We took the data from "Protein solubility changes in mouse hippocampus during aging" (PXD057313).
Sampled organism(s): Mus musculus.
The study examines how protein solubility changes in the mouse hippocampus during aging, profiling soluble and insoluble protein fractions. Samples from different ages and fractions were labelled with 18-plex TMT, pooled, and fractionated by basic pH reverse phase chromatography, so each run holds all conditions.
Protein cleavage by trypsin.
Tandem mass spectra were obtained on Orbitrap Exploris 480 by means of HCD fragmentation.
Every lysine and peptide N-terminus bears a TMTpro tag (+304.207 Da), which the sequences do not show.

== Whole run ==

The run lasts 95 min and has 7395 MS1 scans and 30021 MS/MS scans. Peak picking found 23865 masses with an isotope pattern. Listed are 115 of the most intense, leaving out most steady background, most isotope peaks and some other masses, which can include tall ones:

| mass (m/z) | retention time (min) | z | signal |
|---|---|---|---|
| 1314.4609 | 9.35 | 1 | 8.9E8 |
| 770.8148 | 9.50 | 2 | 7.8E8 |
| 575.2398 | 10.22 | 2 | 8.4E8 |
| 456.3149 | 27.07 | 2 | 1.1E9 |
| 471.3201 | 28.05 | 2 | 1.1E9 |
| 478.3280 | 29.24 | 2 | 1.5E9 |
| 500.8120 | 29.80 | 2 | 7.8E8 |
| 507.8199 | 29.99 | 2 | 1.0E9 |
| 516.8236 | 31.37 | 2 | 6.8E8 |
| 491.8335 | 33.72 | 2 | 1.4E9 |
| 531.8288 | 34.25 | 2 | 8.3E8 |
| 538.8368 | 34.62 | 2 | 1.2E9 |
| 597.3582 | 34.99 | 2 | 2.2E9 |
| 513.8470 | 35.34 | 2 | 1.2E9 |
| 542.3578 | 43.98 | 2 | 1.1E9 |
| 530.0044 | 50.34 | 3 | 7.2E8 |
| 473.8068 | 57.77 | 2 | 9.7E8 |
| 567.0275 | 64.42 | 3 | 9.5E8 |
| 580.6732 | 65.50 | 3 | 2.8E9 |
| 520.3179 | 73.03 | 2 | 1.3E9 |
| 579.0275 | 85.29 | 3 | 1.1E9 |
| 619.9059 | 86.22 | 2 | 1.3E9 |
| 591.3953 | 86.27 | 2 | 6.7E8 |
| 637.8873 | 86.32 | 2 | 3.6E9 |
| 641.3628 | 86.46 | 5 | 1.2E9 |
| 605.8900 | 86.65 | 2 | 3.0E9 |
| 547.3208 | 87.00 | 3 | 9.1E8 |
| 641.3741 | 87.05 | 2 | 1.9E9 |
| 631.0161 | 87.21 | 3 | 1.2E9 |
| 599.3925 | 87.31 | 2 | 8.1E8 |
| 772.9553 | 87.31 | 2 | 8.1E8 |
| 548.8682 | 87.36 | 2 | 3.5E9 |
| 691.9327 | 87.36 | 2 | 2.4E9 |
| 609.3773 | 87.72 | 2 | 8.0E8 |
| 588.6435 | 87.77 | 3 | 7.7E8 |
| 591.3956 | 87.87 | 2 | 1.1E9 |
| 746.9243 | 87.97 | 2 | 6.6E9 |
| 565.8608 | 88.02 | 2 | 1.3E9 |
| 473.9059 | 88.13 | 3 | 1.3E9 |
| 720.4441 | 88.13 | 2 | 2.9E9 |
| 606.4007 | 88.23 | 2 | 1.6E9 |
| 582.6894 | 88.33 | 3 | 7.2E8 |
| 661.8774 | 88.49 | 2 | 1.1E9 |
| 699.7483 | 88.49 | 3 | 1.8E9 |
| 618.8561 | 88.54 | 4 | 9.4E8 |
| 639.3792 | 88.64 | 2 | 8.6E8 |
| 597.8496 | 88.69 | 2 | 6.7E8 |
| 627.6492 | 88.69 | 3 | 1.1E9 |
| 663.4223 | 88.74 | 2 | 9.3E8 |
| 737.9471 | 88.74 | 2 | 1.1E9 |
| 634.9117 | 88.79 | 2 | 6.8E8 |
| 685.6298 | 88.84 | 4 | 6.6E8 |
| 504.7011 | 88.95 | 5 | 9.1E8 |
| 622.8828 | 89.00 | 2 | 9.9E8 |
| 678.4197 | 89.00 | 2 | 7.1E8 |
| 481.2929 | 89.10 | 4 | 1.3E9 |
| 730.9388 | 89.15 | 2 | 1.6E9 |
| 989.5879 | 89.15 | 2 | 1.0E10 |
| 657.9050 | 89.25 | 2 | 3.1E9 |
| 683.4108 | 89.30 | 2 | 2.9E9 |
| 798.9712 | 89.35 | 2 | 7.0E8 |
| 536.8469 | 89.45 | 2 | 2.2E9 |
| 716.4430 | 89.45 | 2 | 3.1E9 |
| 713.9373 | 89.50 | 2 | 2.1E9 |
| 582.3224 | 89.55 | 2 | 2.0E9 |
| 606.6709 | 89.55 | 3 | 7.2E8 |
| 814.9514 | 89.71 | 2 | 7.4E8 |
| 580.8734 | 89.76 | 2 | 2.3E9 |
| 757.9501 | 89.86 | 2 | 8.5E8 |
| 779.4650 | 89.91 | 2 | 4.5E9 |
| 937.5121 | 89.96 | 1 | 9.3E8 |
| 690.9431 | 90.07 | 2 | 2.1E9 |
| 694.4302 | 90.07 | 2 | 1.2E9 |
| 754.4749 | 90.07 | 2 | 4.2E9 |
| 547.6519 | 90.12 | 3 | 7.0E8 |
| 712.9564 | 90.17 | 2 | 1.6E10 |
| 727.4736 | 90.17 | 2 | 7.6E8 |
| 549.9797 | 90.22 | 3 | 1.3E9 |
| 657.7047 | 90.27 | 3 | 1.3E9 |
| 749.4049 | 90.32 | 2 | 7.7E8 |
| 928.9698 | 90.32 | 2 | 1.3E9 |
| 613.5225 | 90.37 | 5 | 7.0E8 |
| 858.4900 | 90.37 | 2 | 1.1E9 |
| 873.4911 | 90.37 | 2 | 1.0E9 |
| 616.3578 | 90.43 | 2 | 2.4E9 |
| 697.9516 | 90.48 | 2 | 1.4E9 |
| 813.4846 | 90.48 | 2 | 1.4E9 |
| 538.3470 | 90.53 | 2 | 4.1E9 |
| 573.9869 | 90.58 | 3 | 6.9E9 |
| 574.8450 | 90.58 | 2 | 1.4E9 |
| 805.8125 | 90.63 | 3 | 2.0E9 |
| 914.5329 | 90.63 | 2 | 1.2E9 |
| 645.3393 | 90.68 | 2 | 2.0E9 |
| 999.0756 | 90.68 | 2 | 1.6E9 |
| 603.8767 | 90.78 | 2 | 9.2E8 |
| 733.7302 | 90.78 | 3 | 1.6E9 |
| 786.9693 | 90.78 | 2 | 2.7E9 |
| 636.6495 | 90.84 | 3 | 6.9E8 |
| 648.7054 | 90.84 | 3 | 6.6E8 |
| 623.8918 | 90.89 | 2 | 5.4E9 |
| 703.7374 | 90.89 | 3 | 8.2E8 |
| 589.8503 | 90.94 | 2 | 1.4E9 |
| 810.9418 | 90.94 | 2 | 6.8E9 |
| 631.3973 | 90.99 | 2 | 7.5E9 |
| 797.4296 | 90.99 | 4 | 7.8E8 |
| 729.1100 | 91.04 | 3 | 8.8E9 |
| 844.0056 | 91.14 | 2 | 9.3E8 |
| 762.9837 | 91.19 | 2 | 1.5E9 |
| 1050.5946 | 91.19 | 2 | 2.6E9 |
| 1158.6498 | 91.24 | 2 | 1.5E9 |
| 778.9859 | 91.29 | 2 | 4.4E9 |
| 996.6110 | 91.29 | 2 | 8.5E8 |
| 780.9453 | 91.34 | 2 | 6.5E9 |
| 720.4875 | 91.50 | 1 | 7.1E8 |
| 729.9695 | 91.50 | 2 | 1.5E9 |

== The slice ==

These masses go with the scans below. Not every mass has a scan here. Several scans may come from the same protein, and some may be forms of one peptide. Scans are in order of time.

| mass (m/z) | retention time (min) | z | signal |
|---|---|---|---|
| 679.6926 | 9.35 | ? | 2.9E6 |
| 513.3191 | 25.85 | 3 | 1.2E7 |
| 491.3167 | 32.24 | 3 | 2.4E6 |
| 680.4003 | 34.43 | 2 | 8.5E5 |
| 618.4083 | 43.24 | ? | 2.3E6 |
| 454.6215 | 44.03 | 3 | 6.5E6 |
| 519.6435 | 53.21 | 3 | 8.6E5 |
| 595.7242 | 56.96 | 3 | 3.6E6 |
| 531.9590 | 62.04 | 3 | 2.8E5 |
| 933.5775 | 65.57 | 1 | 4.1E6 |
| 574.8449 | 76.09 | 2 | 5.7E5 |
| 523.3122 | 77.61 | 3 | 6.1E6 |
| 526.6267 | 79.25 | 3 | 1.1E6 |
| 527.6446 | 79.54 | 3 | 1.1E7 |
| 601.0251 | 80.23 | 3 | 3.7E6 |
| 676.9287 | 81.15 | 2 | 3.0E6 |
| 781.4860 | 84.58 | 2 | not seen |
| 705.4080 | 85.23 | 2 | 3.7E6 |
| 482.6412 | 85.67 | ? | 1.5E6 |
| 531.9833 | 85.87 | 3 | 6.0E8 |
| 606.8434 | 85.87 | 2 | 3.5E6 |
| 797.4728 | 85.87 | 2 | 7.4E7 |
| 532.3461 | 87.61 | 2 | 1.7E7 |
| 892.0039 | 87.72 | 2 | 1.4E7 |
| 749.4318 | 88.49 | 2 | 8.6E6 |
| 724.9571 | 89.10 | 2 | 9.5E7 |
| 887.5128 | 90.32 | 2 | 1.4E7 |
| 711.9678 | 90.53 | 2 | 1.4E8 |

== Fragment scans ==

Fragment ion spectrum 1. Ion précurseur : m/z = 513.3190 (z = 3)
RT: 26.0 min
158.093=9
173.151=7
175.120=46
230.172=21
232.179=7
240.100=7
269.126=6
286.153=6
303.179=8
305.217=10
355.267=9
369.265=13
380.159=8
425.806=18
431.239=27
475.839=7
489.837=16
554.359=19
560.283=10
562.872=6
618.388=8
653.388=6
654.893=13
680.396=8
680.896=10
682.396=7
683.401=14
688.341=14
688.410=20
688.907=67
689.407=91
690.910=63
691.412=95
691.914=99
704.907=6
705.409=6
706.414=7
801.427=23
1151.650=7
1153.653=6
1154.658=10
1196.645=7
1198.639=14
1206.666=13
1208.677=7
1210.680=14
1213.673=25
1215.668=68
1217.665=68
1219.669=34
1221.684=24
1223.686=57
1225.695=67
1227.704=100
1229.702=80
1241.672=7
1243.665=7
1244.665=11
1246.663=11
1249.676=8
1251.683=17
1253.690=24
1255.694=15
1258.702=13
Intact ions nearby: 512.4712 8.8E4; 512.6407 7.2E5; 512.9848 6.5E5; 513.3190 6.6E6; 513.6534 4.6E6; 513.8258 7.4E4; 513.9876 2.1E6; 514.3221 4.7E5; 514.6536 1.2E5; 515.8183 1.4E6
Fragment annotation: [(175.120, "y1"), (303.179, "y2"), (431.239, "y3"), (560.283, "y4"), (688.341, "y5"), (801.427, "y6"), (369.265, "b1++"), (425.806, "b2++"), (489.837, "b3++"), (554.359, "b4++"), (618.388, "b5++"), (158.093, "y1-NH3"), (286.153, "y2-NH3"), (305.217, "whole tag")]
Putative IDs:
#1 KLQEQQR | 90%
Protein: Nucleobindin-1 (Nucb1, Q02819)

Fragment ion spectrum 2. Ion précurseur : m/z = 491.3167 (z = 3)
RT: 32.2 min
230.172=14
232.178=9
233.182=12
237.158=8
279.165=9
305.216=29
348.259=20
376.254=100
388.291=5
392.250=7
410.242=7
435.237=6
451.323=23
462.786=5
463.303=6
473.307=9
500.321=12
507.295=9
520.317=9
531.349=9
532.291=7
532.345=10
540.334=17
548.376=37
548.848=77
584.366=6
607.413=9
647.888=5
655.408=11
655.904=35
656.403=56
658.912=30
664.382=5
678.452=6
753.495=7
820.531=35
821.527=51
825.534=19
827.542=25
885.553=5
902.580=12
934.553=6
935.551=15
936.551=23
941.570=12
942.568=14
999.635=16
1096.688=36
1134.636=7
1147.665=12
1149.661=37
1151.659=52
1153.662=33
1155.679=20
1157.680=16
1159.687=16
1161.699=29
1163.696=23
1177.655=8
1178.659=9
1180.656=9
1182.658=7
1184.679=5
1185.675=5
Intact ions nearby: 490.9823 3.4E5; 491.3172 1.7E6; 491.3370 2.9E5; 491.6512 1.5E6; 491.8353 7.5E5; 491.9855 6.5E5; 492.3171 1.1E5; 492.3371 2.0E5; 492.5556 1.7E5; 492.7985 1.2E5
Fragment annotation: [(451.323, "y1"), (548.376, "y2"), (902.580, "y5"), (999.635, "y6"), (500.321, "y6++"), (1096.688, "y7"), (548.848, "y7++"), (376.254, "b1"), (473.307, "b2"), (462.786, "b6++"), (531.349, "y2-NH3"), (885.553, "y5-NH3"), (540.334, "y7-NH3++"), (348.259, "a1"), (305.216, "whole tag")]
Putative IDs:
#1 APPPTRPK | 99%
Protein: Ras association (RalGDS/AF-6) and pleckstrin homology domains 1 (Raph1, F2Z3U3)

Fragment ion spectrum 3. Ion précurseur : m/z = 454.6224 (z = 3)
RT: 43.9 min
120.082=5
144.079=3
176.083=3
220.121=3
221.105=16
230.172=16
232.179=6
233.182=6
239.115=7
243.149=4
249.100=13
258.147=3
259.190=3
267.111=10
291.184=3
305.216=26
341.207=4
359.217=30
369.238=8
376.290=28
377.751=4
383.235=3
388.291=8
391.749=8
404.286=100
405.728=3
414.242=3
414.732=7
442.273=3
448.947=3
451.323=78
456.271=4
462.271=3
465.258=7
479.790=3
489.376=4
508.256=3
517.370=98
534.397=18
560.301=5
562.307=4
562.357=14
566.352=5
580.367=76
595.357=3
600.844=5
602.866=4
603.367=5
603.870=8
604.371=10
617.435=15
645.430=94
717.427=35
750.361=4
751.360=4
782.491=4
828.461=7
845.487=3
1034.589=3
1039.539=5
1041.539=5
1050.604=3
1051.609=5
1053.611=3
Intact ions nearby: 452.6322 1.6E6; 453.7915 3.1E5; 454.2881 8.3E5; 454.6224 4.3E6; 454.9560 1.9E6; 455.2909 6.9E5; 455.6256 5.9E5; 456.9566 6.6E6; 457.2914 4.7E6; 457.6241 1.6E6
Fragment annotation: [(451.323, "y1"), (580.367, "y2"), (717.427, "y3"), (359.217, "y3++"), (845.487, "y5"), (517.370, "b2"), (645.430, "b4"), (782.491, "b5"), (391.749, "b5++"), (456.271, "b6++"), (562.357, "y2-H2O"), (828.461, "y5-NH3"), (414.242, "y5-H2O++"), (414.732, "y5-NH3++"), (489.376, "a2"), (617.435, "a4"), (448.947, "precursor-NH3+++"), (239.115, "internal-HE-CO"), (249.100, "internal-HE-H2O"), (267.111, "internal-HE"), (305.216, "whole tag")]
Putative IDs:
#1 LVAGHEK | 60%
#2 VLAGHEK | 30%
Two adjacent residues could be the other way round.
Protein: Frizzled-8 (Fzd8, Q61091), if the peptide is right

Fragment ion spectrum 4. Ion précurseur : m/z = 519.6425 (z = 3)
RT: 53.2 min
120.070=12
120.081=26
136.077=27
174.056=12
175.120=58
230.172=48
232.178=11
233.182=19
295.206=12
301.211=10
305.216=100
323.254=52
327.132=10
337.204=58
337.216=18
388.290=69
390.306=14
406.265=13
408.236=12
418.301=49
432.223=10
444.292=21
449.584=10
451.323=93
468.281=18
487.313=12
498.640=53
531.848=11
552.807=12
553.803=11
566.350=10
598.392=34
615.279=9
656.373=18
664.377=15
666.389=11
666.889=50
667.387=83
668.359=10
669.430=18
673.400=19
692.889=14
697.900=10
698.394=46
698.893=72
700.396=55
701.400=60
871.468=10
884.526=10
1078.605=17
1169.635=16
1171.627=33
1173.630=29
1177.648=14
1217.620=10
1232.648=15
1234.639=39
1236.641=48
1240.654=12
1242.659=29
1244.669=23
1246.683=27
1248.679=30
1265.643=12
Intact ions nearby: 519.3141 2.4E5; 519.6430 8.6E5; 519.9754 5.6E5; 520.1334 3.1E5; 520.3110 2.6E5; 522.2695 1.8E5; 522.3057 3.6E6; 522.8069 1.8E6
Fragment annotation: [(451.323, "y1"), (598.392, "y2"), (669.430, "y3"), (884.526, "y5"), (673.400, "b3"), (337.204, "b3++"), (553.803, "b7++"), (656.373, "b3-NH3"), (871.468, "b5-NH3"), (120.081, "imm. F"), (305.216, "whole tag")]
Putative IDs:
#1 RPDNTAFK | 98%
Protein: Cell cycle control protein 50A (Tmem30a, Q8VEK0)

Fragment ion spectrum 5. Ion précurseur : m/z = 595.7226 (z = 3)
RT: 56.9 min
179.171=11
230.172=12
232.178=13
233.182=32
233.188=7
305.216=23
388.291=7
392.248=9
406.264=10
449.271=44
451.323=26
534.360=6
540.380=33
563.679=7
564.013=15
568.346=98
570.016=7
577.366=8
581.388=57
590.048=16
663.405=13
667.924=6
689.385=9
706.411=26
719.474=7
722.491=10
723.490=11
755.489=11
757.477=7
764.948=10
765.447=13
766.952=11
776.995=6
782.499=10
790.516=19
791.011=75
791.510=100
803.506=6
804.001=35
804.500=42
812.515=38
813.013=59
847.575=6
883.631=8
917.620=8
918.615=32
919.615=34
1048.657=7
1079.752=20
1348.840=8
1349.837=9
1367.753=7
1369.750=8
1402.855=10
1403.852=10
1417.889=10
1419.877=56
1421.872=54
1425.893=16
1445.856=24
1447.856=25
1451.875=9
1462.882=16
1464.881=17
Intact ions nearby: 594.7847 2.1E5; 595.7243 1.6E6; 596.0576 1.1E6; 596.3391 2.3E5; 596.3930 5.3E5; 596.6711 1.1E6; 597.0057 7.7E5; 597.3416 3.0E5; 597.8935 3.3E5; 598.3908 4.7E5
Fragment annotation: [(451.323, "y1"), (883.631, "y2"), (1079.752, "y4"), (540.380, "y4++"), (392.248, "b1"), (706.411, "b4"), (667.924, "b7++"), (689.385, "b4-NH3"), (590.048, "precursor-NH3+++"), (305.216, "whole tag")]
Putative IDs:
#1 SNSLPVKK | 90%
Protein: Calmin (Clmn, Q8C5W0)

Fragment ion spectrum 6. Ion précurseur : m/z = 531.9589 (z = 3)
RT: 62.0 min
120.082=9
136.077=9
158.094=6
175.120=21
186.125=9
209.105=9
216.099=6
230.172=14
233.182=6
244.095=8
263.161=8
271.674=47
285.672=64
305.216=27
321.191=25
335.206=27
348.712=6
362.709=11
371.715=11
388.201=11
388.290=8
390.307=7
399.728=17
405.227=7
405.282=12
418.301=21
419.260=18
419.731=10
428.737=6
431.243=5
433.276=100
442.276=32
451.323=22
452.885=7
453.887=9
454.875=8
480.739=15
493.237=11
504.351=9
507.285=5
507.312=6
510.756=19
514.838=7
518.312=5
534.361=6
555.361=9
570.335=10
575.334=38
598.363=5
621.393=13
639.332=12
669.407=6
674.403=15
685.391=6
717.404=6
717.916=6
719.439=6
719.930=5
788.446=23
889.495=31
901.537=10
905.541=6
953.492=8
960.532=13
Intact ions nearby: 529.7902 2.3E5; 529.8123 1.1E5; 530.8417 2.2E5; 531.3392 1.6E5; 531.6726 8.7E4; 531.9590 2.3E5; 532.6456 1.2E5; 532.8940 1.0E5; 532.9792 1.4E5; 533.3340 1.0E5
Fragment annotation: [(175.120, "y1"), (639.332, "y5"), (953.492, "y8"), (433.276, "b1"), (570.335, "b2"), (285.672, "b2++"), (321.191, "b3++"), (371.715, "b4++"), (428.737, "b5++"), (158.094, "y1-NH3"), (405.227, "y3-CH4SO"), (518.312, "y4-CH4SO"), (575.334, "y5-CH4SO"), (674.403, "y6-CH4SO"), (788.446, "y7-CH4SO"), (889.495, "y8-CH4SO"), (960.532, "y9-CH4SO"), (362.709, "b4-H2O++"), (419.731, "b5-H2O++"), (405.282, "a1"), (120.082, "imm. F"), (305.216, "whole tag")]
Putative IDs:
#1 QHATNVGIM(+15.99)FR | 99%
Protein: Fumarylacetoacetase (Fah, P35505)

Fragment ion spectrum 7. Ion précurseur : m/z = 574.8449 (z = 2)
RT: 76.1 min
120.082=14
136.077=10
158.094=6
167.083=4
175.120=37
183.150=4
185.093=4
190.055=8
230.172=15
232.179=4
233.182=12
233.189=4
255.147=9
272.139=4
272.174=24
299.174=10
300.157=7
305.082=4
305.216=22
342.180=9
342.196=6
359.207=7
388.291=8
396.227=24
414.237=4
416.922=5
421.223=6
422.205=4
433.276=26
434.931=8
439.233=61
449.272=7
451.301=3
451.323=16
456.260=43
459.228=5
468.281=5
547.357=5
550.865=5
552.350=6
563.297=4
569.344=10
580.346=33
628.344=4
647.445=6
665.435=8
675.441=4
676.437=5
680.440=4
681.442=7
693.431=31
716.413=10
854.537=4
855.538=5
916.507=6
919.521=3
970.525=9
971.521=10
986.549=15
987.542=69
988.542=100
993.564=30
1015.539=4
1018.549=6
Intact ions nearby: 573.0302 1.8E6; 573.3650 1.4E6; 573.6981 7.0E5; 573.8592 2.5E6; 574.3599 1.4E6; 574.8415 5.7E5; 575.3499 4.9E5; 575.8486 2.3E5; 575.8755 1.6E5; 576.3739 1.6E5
Fragment annotation: [(175.120, "y1"), (359.207, "y3"), (456.260, "y4"), (569.344, "y5"), (716.413, "y6"), (433.276, "b1"), (580.346, "b2"), (693.431, "b3"), (158.094, "y1-NH3"), (342.180, "y3-NH3"), (439.233, "y4-NH3"), (552.350, "a2"), (665.435, "a3"), (120.082, "imm. F"), (305.216, "whole tag")]
Putative IDs:
#1 QFLPPSR | 98%
Protein: Protein spire homolog 1 (Spire1, Q52KF3)

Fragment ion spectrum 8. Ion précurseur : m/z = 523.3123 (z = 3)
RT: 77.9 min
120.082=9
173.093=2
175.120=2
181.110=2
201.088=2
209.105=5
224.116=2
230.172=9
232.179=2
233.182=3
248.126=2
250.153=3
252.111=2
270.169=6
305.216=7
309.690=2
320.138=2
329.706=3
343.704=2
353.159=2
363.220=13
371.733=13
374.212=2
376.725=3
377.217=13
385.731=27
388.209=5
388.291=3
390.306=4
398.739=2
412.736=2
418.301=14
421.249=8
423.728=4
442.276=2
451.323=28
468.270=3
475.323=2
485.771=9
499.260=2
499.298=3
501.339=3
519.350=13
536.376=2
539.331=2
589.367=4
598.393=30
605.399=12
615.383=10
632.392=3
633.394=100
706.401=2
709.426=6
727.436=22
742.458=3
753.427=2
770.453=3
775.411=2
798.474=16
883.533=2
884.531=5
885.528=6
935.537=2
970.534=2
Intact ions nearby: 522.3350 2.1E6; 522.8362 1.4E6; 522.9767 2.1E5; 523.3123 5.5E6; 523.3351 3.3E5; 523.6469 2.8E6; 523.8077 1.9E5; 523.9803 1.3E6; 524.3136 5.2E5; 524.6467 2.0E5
Fragment annotation: [(451.323, "y1"), (598.393, "y2"), (727.436, "y3"), (798.474, "y4"), (935.537, "y5"), (468.270, "y5++"), (418.301, "b1"), (519.350, "b2"), (633.394, "b3"), (770.453, "b4"), (385.731, "b4++"), (421.249, "b5++"), (970.534, "b6"), (485.771, "b6++"), (709.426, "y3-H2O"), (501.339, "b2-H2O"), (615.383, "b3-H2O"), (753.427, "b4-NH3"), (376.725, "b4-H2O++"), (377.217, "b4-NH3++"), (412.736, "b5-NH3++"), (390.306, "a1"), (605.399, "a3"), (742.458, "a4"), (173.093, "internal-AE-CO"), (181.110, "internal-HA-CO"), (201.088, "internal-AE"), (209.105, "internal-HA"), (224.116, "internal-NH-CO"), (252.111, "internal-NH"), (353.159, "internal-TNH"), (120.082, "imm. F"), (305.216, "whole tag")]
Putative IDs:
#1 LTNHAEFK | 99%
Protein: WD repeat-containing protein 47 (Wdr47, Q8CGF6)

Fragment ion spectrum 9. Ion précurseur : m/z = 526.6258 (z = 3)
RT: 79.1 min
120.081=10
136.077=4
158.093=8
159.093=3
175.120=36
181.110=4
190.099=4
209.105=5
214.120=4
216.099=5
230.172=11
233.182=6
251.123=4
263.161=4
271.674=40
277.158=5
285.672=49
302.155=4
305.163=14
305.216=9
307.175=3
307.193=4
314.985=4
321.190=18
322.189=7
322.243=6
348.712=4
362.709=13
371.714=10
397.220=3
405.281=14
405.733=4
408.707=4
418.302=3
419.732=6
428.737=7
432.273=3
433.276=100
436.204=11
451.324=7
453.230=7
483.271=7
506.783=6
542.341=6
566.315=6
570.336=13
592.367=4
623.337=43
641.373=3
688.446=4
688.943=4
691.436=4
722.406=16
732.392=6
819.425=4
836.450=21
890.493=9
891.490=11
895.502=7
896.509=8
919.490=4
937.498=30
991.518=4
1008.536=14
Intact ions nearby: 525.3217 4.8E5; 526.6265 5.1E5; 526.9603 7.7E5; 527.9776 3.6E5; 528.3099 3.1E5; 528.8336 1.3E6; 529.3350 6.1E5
Compared with scan 6, this peptide measures about 16.00 Da lighter. Shared peaks include that scan's b1, b2, b2++, b3++, b4++, b5++ and y1. Shifted by that mass: that scan's y5 to 623.337, y8 to 937.498.
Fragment annotation: [(175.120, "y1"), (322.189, "y2"), (453.230, "y3"), (566.315, "y4"), (623.337, "y5"), (722.406, "y6"), (836.450, "y7"), (937.498, "y8"), (1008.536, "y9"), (433.276, "b1"), (570.336, "b2"), (285.672, "b2++"), (641.373, "b3"), (321.190, "b3++"), (371.714, "b4++"), (428.737, "b5++"), (506.783, "b7++"), (158.093, "y1-NH3"), (305.163, "y2-NH3"), (436.204, "y3-NH3"), (819.425, "y7-NH3"), (919.490, "y8-H2O"), (991.518, "y9-NH3"), (277.158, "b2-NH3++"), (362.709, "b4-H2O++"), (419.732, "b5-H2O++"), (405.281, "a1"), (542.341, "a2"), (181.110, "internal-HA-CO"), (209.105, "internal-HA"), (214.120, "internal-NV"), (216.099, "internal-TN"), (302.155, "internal-GIM"), (120.081, "imm. F"), (305.216, "whole tag")]
Putative IDs:
#1 QHATNVGIMFR | 99%
Protein: Fumarylacetoacetase (Fah, P35505)

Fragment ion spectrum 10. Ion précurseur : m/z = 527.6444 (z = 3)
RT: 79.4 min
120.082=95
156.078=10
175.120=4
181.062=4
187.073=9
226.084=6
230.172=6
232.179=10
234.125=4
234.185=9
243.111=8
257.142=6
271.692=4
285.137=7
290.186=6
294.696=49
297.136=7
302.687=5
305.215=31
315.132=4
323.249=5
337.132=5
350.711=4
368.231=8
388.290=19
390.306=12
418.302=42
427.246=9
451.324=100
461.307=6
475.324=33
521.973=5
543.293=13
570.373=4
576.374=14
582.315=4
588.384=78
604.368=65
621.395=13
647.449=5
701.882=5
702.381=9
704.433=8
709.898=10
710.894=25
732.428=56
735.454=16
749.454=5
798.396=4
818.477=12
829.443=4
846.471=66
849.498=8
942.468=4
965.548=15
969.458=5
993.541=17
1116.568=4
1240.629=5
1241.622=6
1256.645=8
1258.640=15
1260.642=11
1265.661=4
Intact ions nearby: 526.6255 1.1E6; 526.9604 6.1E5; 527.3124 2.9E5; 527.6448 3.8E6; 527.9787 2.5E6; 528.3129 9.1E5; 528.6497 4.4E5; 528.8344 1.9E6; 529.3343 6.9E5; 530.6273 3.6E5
Fragment annotation: [(451.324, "y1"), (588.384, "y2"), (294.696, "y2++"), (735.454, "y3"), (368.231, "y3++"), (849.498, "y4"), (582.315, "y7++"), (418.302, "b1"), (475.324, "b2"), (604.368, "b3"), (732.428, "b4"), (846.471, "b5"), (993.541, "b6"), (570.373, "y2-H2O"), (829.443, "b5-NH3"), (390.306, "a1"), (576.374, "a3"), (704.433, "a4"), (818.477, "a5"), (965.548, "a6"), (521.973, "precursor-NH3+++"), (187.073, "internal-GE"), (243.111, "internal-QN"), (257.142, "internal-FH-CO"), (285.137, "internal-FH"), (315.132, "internal-GEQ"), (120.082, "imm. F"), (305.215, "whole tag")]
Putative IDs:
#1 LGEQNFHK | 99%
Protein: Collagen alpha-2(VI) chain (Col6a2, Q02788)

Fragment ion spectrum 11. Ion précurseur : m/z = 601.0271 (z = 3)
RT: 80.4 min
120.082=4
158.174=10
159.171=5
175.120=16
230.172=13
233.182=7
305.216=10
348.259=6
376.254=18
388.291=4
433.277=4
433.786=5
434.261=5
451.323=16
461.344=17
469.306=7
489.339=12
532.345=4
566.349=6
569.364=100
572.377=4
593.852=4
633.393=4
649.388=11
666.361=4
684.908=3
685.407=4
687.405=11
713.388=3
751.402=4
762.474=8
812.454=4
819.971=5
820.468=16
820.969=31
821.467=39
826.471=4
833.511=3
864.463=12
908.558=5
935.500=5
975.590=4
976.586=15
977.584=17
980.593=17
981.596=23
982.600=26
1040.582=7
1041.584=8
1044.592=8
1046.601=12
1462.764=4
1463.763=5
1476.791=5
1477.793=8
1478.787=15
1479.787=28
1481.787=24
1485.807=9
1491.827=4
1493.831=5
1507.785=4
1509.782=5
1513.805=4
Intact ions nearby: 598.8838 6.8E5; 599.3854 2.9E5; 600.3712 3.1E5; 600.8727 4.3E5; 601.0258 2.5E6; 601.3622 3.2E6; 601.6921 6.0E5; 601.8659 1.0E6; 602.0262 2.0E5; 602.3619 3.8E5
Fragment annotation: [(175.120, "y1"), (666.361, "y6"), (864.463, "y8"), (935.500, "y9"), (434.261, "b1"), (433.786, "b2++"), (469.306, "b3++"), (685.407, "b7++"), (120.082, "imm. F"), (305.216, "whole tag")]
Putative IDs:
#1 EKAPTFSASVR | 90%
Protein: Apoptotic chromatin condensation inducer in the nucleus (Acin1, Q9JIX8)

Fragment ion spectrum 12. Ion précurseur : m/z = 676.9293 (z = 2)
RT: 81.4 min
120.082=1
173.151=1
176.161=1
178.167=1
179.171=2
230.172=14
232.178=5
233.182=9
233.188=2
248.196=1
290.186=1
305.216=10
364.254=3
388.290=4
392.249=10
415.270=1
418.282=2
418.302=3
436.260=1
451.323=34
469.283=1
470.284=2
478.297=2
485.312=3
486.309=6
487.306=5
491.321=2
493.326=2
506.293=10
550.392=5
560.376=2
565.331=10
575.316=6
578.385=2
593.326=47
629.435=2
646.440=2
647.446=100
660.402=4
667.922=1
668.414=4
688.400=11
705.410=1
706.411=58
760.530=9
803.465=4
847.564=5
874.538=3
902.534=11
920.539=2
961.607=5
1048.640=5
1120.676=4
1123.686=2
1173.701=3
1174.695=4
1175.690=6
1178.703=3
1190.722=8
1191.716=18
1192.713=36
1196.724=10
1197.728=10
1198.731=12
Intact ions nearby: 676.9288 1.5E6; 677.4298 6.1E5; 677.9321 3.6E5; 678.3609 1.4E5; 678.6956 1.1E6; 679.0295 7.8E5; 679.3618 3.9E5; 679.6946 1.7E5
Compared with scan 5, this peptide measures about 432.30 Da lighter. Recurring here: scan 5's b1, b4 and y1. Shifted by that mass: scan 5's y4 to 647.446 (y3 here).
Fragment annotation: [(451.323, "y1"), (550.392, "y2"), (647.446, "y3"), (760.530, "y4"), (847.564, "y5"), (961.607, "y6"), (392.249, "b1"), (506.293, "b2"), (593.326, "b3"), (706.411, "b4"), (803.465, "b5"), (902.534, "b6"), (629.435, "y3-H2O"), (575.316, "b3-H2O"), (688.400, "b4-H2O"), (364.254, "a1"), (478.297, "a2"), (565.331, "a3"), (874.538, "a6"), (667.922, "precursor-H2O++"), (668.414, "precursor-NH3++"), (305.216, "whole tag")]
Putative IDs:
#1 SNSLPVK | 99%
Protein: Calmin (Clmn, Q8C5W0)

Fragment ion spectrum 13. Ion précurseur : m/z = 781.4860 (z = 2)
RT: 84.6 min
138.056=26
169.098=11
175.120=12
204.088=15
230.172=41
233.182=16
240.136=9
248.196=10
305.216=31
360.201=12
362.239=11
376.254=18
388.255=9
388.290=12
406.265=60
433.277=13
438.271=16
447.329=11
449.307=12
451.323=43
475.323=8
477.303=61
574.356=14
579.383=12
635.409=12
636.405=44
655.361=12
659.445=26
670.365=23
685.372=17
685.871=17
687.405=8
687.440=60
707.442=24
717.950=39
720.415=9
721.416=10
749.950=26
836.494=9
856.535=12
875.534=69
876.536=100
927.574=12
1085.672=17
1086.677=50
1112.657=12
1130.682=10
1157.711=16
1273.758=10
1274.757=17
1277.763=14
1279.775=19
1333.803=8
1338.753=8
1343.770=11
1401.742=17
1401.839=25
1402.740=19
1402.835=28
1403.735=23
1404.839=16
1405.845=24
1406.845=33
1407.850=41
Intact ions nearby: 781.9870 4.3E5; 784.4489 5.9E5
Fragment annotation: [(451.323, "y1"), (579.383, "y2"), (636.405, "y3"), (707.442, "y4"), (875.534, "y6"), (438.271, "y6++"), (1085.672, "y8"), (406.265, "b1"), (477.303, "b2"), (574.356, "b3"), (687.440, "b4"), (449.307, "a2"), (659.445, "a4"), (240.136, "internal-PAA"), (305.216, "whole tag")]
Putative IDs:
#1 TAPLPAAGQK | 99%
Protein: Iduronate 2-sulfatase (Ids, Q08890)

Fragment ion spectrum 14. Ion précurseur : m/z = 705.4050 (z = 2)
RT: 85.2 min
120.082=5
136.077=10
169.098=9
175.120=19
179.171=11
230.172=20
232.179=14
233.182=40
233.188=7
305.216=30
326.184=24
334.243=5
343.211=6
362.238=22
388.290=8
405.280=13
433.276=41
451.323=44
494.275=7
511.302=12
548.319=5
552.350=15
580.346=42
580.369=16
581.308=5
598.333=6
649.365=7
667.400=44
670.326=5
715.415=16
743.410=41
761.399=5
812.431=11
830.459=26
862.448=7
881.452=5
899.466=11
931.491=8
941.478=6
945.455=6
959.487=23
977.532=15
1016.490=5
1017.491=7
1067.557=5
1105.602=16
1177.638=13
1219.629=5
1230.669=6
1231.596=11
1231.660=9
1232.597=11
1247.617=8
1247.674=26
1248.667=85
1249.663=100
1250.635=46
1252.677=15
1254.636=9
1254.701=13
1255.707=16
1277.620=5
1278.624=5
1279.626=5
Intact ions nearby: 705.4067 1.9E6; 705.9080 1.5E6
Fragment annotation: [(451.323, "y1"), (580.369, "y2"), (667.400, "y3"), (830.459, "y4"), (977.532, "y5"), (362.238, "b1"), (433.276, "b2"), (580.346, "b3"), (743.410, "b4"), (959.487, "b6"), (812.431, "b5-H2O"), (941.478, "b6-H2O"), (334.243, "a1"), (405.280, "a2"), (552.350, "a3"), (715.415, "a4"), (931.491, "a6"), (120.082, "imm. F"), (136.077, "imm. Y"), (305.216, "whole tag")]
Putative IDs:
#1 GAFYSEK | 99%
Protein: Acid sphingomyelinase-like phosphodiesterase 3b (Smpdl3b, P58242)
Apparently also in the isolation window: GWTYSPAPAR (2+, m/z 705.38): y1 175.120, y3 343.211, y5 511.302, b2 548.319, y6 598.333, b3 649.365, y7 761.399, y8 862.448, b5 899.466, b7 1067.557

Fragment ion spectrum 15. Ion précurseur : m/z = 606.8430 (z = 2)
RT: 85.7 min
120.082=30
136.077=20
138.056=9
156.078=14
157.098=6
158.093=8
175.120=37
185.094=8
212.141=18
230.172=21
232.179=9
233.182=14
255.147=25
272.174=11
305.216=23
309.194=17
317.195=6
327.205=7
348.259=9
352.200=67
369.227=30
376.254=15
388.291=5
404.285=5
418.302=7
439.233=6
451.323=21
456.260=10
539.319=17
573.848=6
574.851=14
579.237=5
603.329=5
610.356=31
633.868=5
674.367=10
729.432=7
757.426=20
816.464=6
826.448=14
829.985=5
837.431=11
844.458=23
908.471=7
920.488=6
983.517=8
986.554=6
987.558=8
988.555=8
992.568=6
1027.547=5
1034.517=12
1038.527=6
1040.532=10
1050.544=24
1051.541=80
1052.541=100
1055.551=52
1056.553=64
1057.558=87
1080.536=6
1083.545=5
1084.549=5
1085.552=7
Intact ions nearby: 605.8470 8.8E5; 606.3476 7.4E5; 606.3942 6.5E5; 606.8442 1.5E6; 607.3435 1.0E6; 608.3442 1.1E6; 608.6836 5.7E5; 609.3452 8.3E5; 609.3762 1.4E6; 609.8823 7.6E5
Fragment annotation: [(175.120, "y1"), (272.174, "y2"), (369.227, "y3"), (456.260, "y4"), (603.329, "y5"), (674.367, "y6"), (837.431, "y7"), (376.254, "b1"), (539.319, "b2"), (610.356, "b3"), (757.426, "b4"), (844.458, "b5"), (158.093, "y1-NH3"), (255.147, "y2-NH3"), (352.200, "y3-NH3"), (439.233, "y4-NH3"), (826.448, "b5-H2O"), (348.259, "a1"), (729.432, "a4"), (816.464, "a5"), (120.082, "imm. F"), (136.077, "imm. Y"), (305.216, "whole tag")]
Putative IDs:
#1 AYAFSPPR | 99%
Protein: Diacylglycerol lipase-beta (Daglb, Q91WC9)

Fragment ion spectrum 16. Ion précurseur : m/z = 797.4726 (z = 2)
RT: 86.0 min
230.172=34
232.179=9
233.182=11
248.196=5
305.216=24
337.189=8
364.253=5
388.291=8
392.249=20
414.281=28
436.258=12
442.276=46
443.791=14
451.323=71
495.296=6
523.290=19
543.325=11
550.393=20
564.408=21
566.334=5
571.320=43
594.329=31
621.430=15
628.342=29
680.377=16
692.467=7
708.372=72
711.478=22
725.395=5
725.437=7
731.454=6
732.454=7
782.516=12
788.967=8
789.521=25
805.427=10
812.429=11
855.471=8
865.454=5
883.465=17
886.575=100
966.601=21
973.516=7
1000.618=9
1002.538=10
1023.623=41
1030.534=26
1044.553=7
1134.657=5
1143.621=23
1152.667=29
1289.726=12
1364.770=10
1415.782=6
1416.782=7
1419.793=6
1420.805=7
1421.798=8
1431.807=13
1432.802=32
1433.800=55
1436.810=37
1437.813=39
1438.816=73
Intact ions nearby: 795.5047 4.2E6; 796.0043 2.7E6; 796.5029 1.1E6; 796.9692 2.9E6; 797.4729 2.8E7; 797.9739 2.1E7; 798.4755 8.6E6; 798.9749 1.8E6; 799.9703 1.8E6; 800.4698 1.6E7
Fragment annotation: [(451.323, "y1"), (564.408, "y2"), (711.478, "y3"), (782.516, "y4"), (966.601, "y6"), (1023.623, "y7"), (1152.667, "y8"), (442.276, "b1"), (571.320, "b2"), (628.342, "b3"), (725.395, "b4"), (812.429, "b5"), (883.465, "b6"), (1030.534, "b7"), (1143.621, "b8"), (1134.657, "y8-H2O"), (865.454, "b6-H2O"), (414.281, "a1"), (543.325, "a2"), (855.471, "a6"), (1002.538, "a7"), (305.216, "whole tag")]
Putative IDs:
#1 HEGPSAFLK | 99%
Protein: Mitochondrial glutamate carrier 1 (Slc25a22, Q9D6M3)
Apparently also in the isolation window: SMANPPAAVK (2+, m/z 797.48): b2 523.290, y2 550.393, b3 594.329, y3 621.430, y4 692.467, b4 708.372, y5 789.521, b5 805.427, y6 886.575, b7 973.516, y7 1000.618, b8 1044.553

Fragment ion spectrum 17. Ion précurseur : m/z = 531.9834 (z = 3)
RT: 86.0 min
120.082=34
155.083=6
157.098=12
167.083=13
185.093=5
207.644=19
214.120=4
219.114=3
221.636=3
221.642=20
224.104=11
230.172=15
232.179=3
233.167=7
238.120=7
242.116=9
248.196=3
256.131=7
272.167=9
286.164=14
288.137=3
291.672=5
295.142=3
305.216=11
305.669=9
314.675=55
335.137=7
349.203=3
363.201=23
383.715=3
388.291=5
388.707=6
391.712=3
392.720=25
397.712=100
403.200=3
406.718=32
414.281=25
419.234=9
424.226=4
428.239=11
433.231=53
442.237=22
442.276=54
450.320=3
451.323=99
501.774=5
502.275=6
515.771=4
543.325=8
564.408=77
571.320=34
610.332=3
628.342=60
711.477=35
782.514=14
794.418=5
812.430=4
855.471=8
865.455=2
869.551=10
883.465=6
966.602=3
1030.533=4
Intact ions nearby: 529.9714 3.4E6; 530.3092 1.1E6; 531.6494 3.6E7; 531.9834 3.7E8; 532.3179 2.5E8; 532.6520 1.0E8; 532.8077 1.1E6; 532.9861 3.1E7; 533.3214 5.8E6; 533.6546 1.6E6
Same neutral mass as scan 16, at another charge and at about the same time. The peaks in common include that scan's b5, b6, b7, y1, y2, y3, y4 and y6.
Fragment annotation: [(451.323, "y1"), (564.408, "y2"), (711.477, "y3"), (782.514, "y4"), (869.551, "y5"), (966.602, "y6"), (442.276, "b1"), (221.642, "b1++"), (571.320, "b2"), (286.164, "b2++"), (628.342, "b3"), (314.675, "b3++"), (363.201, "b4++"), (812.430, "b5"), (406.718, "b5++"), (883.465, "b6"), (442.237, "b6++"), (1030.533, "b7"), (515.771, "b7++"), (610.332, "b3-H2O"), (305.669, "b3-H2O++"), (794.418, "b5-H2O"), (397.712, "b5-H2O++"), (865.455, "b6-H2O"), (433.231, "b6-H2O++"), (414.281, "a1"), (543.325, "a2"), (855.471, "a6"), (155.083, "internal-GP"), (157.098, "internal-PS-CO"), (167.083, "internal-PS-H2O"), (185.093, "internal-PS"), (219.114, "internal-AF"), (224.104, "internal-GPS-H2O"), (238.120, "internal-PSA-H2O"), (242.116, "internal-GPS"), (256.131, "internal-PSA"), (403.200, "internal-PSAF"), (419.234, "internal-SAFL"), (120.082, "imm. F"), (305.216, "whole tag")]
Putative IDs:
#1 HEGPSAFLK | 99%
Protein: Mitochondrial glutamate carrier 1 (Slc25a22, Q9D6M3)

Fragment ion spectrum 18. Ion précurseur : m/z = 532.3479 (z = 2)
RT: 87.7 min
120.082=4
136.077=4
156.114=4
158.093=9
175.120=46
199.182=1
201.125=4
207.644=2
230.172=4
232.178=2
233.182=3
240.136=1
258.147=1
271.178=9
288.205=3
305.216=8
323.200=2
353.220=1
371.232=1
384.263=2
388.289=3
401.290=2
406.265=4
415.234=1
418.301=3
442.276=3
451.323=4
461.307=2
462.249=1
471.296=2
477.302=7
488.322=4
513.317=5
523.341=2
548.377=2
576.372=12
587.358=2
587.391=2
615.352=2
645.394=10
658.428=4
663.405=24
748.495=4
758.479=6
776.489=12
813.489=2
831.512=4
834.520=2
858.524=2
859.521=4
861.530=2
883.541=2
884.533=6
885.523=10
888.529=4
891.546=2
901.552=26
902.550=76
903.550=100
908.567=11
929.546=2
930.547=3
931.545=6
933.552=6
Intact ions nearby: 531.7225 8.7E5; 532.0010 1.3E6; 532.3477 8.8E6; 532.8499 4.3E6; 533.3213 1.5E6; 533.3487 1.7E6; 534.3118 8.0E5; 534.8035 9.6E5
Fragment annotation: [(175.120, "y1"), (288.205, "y2"), (401.290, "y3"), (488.322, "y4"), (587.391, "y5"), (658.428, "y6"), (406.265, "b1"), (477.302, "b2"), (576.372, "b3"), (663.405, "b4"), (776.489, "b5"), (158.093, "y1-NH3"), (271.178, "y2-NH3"), (384.263, "y3-NH3"), (471.296, "y4-NH3"), (645.394, "b4-H2O"), (758.479, "b5-H2O"), (548.377, "a3"), (748.495, "a5"), (523.341, "precursor-H2O++"), (240.136, "internal-AVS-H2O"), (258.147, "internal-AVS"), (371.232, "internal-AVSL"), (305.216, "whole tag")]
Putative IDs:
#1 TAVSLLR | 99%
Protein: Plakophilin-2 (Pkp2, Q9CQ73)

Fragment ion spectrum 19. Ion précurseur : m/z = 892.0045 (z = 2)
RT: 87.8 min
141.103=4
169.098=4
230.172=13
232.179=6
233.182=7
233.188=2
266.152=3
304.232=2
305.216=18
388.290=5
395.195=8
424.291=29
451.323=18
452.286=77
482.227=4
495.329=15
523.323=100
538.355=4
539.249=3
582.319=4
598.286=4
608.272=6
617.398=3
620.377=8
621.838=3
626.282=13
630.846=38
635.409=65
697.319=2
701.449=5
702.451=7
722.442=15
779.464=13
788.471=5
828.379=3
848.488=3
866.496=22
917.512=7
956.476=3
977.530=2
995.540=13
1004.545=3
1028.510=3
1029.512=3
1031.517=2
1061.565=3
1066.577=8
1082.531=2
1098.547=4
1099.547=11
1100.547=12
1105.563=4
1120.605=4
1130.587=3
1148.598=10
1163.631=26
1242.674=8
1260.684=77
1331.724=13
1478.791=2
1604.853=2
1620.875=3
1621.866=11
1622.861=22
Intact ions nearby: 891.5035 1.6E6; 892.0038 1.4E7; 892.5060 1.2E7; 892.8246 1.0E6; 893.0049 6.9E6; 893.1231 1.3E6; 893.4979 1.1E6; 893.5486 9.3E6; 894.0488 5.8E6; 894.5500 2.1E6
Fragment annotation: [(451.323, "y1"), (538.355, "y2"), (635.409, "y3"), (722.442, "y4"), (779.464, "y5"), (866.496, "y6"), (995.540, "y7"), (1066.577, "y8"), (1163.631, "y9"), (582.319, "y9++"), (1260.684, "y10"), (630.846, "y10++"), (1331.724, "y11"), (452.286, "b1"), (523.323, "b2"), (620.377, "b3"), (788.471, "b5"), (917.512, "b6"), (1004.545, "b7"), (1061.565, "b8"), (1148.598, "b9"), (617.398, "y3-H2O"), (848.488, "y6-H2O"), (977.530, "y7-H2O"), (1242.674, "y10-H2O"), (621.838, "y10-H2O++"), (1130.587, "b9-H2O"), (424.291, "a1"), (495.329, "a2"), (1120.605, "a9"), (141.103, "internal-AP-CO"), (169.098, "internal-AP"), (266.152, "internal-APP"), (395.195, "internal-PPAE"), (482.227, "internal-PPAES"), (539.249, "internal-PPAESG"), (305.216, "whole tag")]
Putative IDs:
#1 FAPPAESGSPSK | 99%
Protein: Ras association (RalGDS/AF-6) and pleckstrin homology domains 1 (Raph1, F2Z3U3)

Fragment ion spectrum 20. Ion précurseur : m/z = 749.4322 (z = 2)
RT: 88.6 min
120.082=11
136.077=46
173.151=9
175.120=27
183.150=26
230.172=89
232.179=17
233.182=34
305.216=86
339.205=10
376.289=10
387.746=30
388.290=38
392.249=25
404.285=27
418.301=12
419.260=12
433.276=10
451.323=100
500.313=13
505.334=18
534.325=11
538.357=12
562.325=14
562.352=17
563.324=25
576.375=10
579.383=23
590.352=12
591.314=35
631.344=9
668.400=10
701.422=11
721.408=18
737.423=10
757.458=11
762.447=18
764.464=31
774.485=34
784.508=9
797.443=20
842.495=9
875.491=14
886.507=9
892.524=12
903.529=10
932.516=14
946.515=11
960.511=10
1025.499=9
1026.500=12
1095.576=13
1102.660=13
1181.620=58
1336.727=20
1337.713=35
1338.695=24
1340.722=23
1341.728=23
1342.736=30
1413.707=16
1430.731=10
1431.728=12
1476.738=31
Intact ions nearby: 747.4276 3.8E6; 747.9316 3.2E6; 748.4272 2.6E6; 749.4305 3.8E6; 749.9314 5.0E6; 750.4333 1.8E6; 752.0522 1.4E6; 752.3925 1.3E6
Fragment annotation: [(451.323, "y1"), (538.357, "y2"), (701.422, "y3"), (392.249, "b1"), (505.334, "b2"), (668.400, "b3"), (797.443, "b4"), (960.511, "b5"), (932.516, "a5"), (136.077, "imm. Y"), (305.216, "whole tag")]
Putative IDs:
#1 SLYEYSK | 99%
Protein: Diacylglycerol lipase-beta (Daglb, Q91WC9)

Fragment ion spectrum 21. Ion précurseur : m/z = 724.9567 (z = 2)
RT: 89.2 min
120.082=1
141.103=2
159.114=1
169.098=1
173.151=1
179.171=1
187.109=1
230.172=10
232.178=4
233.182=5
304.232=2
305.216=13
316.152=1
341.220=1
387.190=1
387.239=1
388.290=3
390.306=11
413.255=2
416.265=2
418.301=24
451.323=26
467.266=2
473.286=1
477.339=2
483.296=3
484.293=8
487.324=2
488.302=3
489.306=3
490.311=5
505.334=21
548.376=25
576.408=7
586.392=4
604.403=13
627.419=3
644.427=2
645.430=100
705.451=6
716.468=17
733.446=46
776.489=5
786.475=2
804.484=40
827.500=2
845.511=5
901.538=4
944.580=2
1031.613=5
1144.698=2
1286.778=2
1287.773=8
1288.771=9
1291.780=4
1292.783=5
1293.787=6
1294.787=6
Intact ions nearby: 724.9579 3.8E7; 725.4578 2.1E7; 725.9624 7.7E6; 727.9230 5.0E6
Fragment annotation: [(451.323, "y1"), (548.376, "y2"), (645.430, "y3"), (716.468, "y4"), (845.511, "y5"), (944.580, "y6"), (1031.613, "y7"), (418.301, "b1"), (505.334, "b2"), (604.403, "b3"), (733.446, "b4"), (804.484, "b5"), (901.538, "b6"), (627.419, "y3-H2O"), (827.500, "y5-H2O"), (487.324, "b2-H2O"), (586.392, "b3-H2O"), (786.475, "b5-H2O"), (390.306, "a1"), (477.339, "a2"), (576.408, "a3"), (705.451, "a4"), (776.489, "a5"), (141.103, "internal-AP-CO"), (159.114, "internal-SV-CO"), (169.098, "internal-AP"), (187.109, "internal-SV"), (316.152, "internal-SVE"), (387.190, "internal-SVEA"), (305.216, "whole tag")]
Putative IDs:
#1 LSVEAPPK | 99%
Protein: IST1 homolog (Ist1, Q9CX00)

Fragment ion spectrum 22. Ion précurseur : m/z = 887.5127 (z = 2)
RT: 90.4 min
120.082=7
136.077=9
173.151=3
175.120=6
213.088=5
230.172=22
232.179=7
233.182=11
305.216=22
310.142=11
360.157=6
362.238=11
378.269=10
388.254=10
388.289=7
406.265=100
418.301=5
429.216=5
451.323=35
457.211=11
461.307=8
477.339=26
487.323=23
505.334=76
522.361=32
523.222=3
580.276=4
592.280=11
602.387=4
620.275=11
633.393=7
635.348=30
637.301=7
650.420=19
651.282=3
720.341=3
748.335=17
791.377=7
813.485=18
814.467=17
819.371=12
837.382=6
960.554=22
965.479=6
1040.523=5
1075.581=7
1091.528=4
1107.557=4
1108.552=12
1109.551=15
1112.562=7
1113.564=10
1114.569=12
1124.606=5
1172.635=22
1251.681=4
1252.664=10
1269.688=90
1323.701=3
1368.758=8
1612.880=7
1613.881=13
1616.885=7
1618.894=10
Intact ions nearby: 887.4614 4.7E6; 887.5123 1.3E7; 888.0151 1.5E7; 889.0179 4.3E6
Fragment annotation: [(451.323, "y1"), (522.361, "y2"), (650.420, "y3"), (813.485, "y4"), (960.554, "y5"), (1075.581, "y6"), (1172.635, "y7"), (1269.688, "y8"), (635.348, "y8++"), (1368.758, "y9"), (406.265, "b1"), (505.334, "b2"), (602.387, "b3"), (814.467, "b5"), (1124.606, "b7"), (1252.664, "b8"), (1323.701, "b9"), (633.393, "y3-NH3"), (1251.681, "y8-H2O"), (487.323, "b2-H2O"), (378.269, "a1"), (477.339, "a2"), (213.088, "internal-PD"), (310.142, "internal-PPD"), (360.157, "internal-PDF"), (457.211, "internal-PPDF"), (523.222, "internal-PDFY"), (620.275, "internal-PPDFY"), (651.282, "internal-PDFYQ"), (748.335, "internal-PPDFYQ"), (120.082, "imm. F"), (136.077, "imm. Y"), (305.216, "whole tag")]
Putative IDs:
#1 TVPPDFYQAK | 99%
Protein: Metabotropic glutamate receptor 3 (Grm3, Q9QYS2)

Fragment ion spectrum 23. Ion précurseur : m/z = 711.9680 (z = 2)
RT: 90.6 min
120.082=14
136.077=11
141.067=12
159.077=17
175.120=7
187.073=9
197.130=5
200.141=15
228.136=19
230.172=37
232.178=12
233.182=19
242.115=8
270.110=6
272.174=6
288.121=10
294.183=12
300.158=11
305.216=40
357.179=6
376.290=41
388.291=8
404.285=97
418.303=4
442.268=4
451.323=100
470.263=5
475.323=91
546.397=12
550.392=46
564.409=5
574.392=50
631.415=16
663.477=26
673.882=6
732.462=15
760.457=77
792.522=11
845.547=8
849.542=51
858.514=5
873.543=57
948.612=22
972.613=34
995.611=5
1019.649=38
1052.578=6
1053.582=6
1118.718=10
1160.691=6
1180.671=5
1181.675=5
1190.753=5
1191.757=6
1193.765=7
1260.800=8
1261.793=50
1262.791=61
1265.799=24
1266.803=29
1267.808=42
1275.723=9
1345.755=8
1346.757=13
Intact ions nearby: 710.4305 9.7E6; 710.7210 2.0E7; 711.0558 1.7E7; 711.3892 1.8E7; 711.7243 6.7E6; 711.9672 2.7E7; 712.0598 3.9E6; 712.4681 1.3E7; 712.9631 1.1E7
Fragment annotation: [(451.323, "y1"), (550.392, "y2"), (663.477, "y3"), (792.522, "y4"), (849.542, "y5"), (948.612, "y6"), (1019.649, "y7"), (404.285, "b1"), (475.323, "b2"), (574.392, "b3"), (631.415, "b4"), (760.457, "b5"), (873.543, "b6"), (972.613, "b7"), (376.290, "a1"), (546.397, "a3"), (732.462, "a5"), (845.547, "a6"), (159.077, "internal-GE-CO"), (187.073, "internal-GE"), (228.136, "internal-AVG"), (300.158, "internal-GEI"), (357.179, "internal-AVGE"), (305.216, "whole tag")]
Putative IDs:
#1 VAVGEIVK | 99%
Protein: Phospholipid-transporting ATPase IA (Atp8a1, P70704)

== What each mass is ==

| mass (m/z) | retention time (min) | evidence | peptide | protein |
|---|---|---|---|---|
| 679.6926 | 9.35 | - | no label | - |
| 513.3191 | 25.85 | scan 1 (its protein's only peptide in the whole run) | KLQEQQR | Nucb1 (rests on one peptide) |
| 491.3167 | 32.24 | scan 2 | APPPTRPK | Raph1 |
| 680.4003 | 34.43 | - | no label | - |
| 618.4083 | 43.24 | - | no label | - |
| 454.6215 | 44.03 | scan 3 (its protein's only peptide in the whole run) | LVAGHEK (uncertain) | Fzd8, if the peptide is right (rests on one peptide) |
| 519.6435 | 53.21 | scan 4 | RPDNTAFK | Tmem30a |
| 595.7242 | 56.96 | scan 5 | SNSLPVKK | Clmn |
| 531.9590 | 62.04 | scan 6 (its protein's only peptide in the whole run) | QHATNVGIM(+15.99)FR | Fah (rests on one peptide) |
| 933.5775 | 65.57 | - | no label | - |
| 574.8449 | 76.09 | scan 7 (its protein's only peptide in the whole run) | QFLPPSR | Spire1 (rests on one peptide) |
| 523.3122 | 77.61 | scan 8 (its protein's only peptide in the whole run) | LTNHAEFK | Wdr47 (rests on one peptide) |
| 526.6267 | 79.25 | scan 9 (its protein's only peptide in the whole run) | QHATNVGIMFR | Fah (rests on one peptide) |
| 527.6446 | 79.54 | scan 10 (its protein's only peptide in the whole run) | LGEQNFHK | Col6a2 (rests on one peptide) |
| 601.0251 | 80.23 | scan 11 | EKAPTFSASVR | Acin1 |
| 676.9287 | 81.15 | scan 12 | SNSLPVK | Clmn |
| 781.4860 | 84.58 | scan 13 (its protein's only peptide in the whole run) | TAPLPAAGQK | Ids (rests on one peptide) |
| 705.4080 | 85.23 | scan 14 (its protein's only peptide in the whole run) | GAFYSEK | Smpdl3b (rests on one peptide) |
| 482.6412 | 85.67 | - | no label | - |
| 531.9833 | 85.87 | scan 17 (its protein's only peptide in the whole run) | HEGPSAFLK | Slc25a22 (rests on one peptide) |
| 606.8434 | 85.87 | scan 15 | AYAFSPPR | Daglb |
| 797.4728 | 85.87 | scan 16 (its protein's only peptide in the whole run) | HEGPSAFLK | Slc25a22 (rests on one peptide) |
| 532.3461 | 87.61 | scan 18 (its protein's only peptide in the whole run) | TAVSLLR | Pkp2 (rests on one peptide) |
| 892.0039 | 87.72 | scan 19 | FAPPAESGSPSK | Raph1 |
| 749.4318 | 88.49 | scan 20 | SLYEYSK | Daglb |
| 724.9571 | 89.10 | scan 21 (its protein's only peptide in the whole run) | LSVEAPPK | Ist1 (rests on one peptide) |
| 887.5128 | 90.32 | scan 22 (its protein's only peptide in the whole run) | TVPPDFYQAK | Grm3 (rests on one peptide) |
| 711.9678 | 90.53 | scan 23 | VAVGEIVK | Atp8a1 |

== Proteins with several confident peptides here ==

- Scans 2 and 19: 2 peptides of Ras association (RalGDS/AF-6) and pleckstrin homology domains 1 (Raph1, F2Z3U3). These scans cover residues 1019-1030 and 1134-1141 of its 1266 residues.
- Scans 5 and 12: 2 peptides of Calmin (Clmn, Q8C5W0). These scans cover residues 417-424 of its 1052 residues.
- Scans 15 and 20: 2 peptides of Diacylglycerol lipase-beta (Daglb, Q91WC9). These scans cover residues 465-472 and 478-484 of its 669 residues.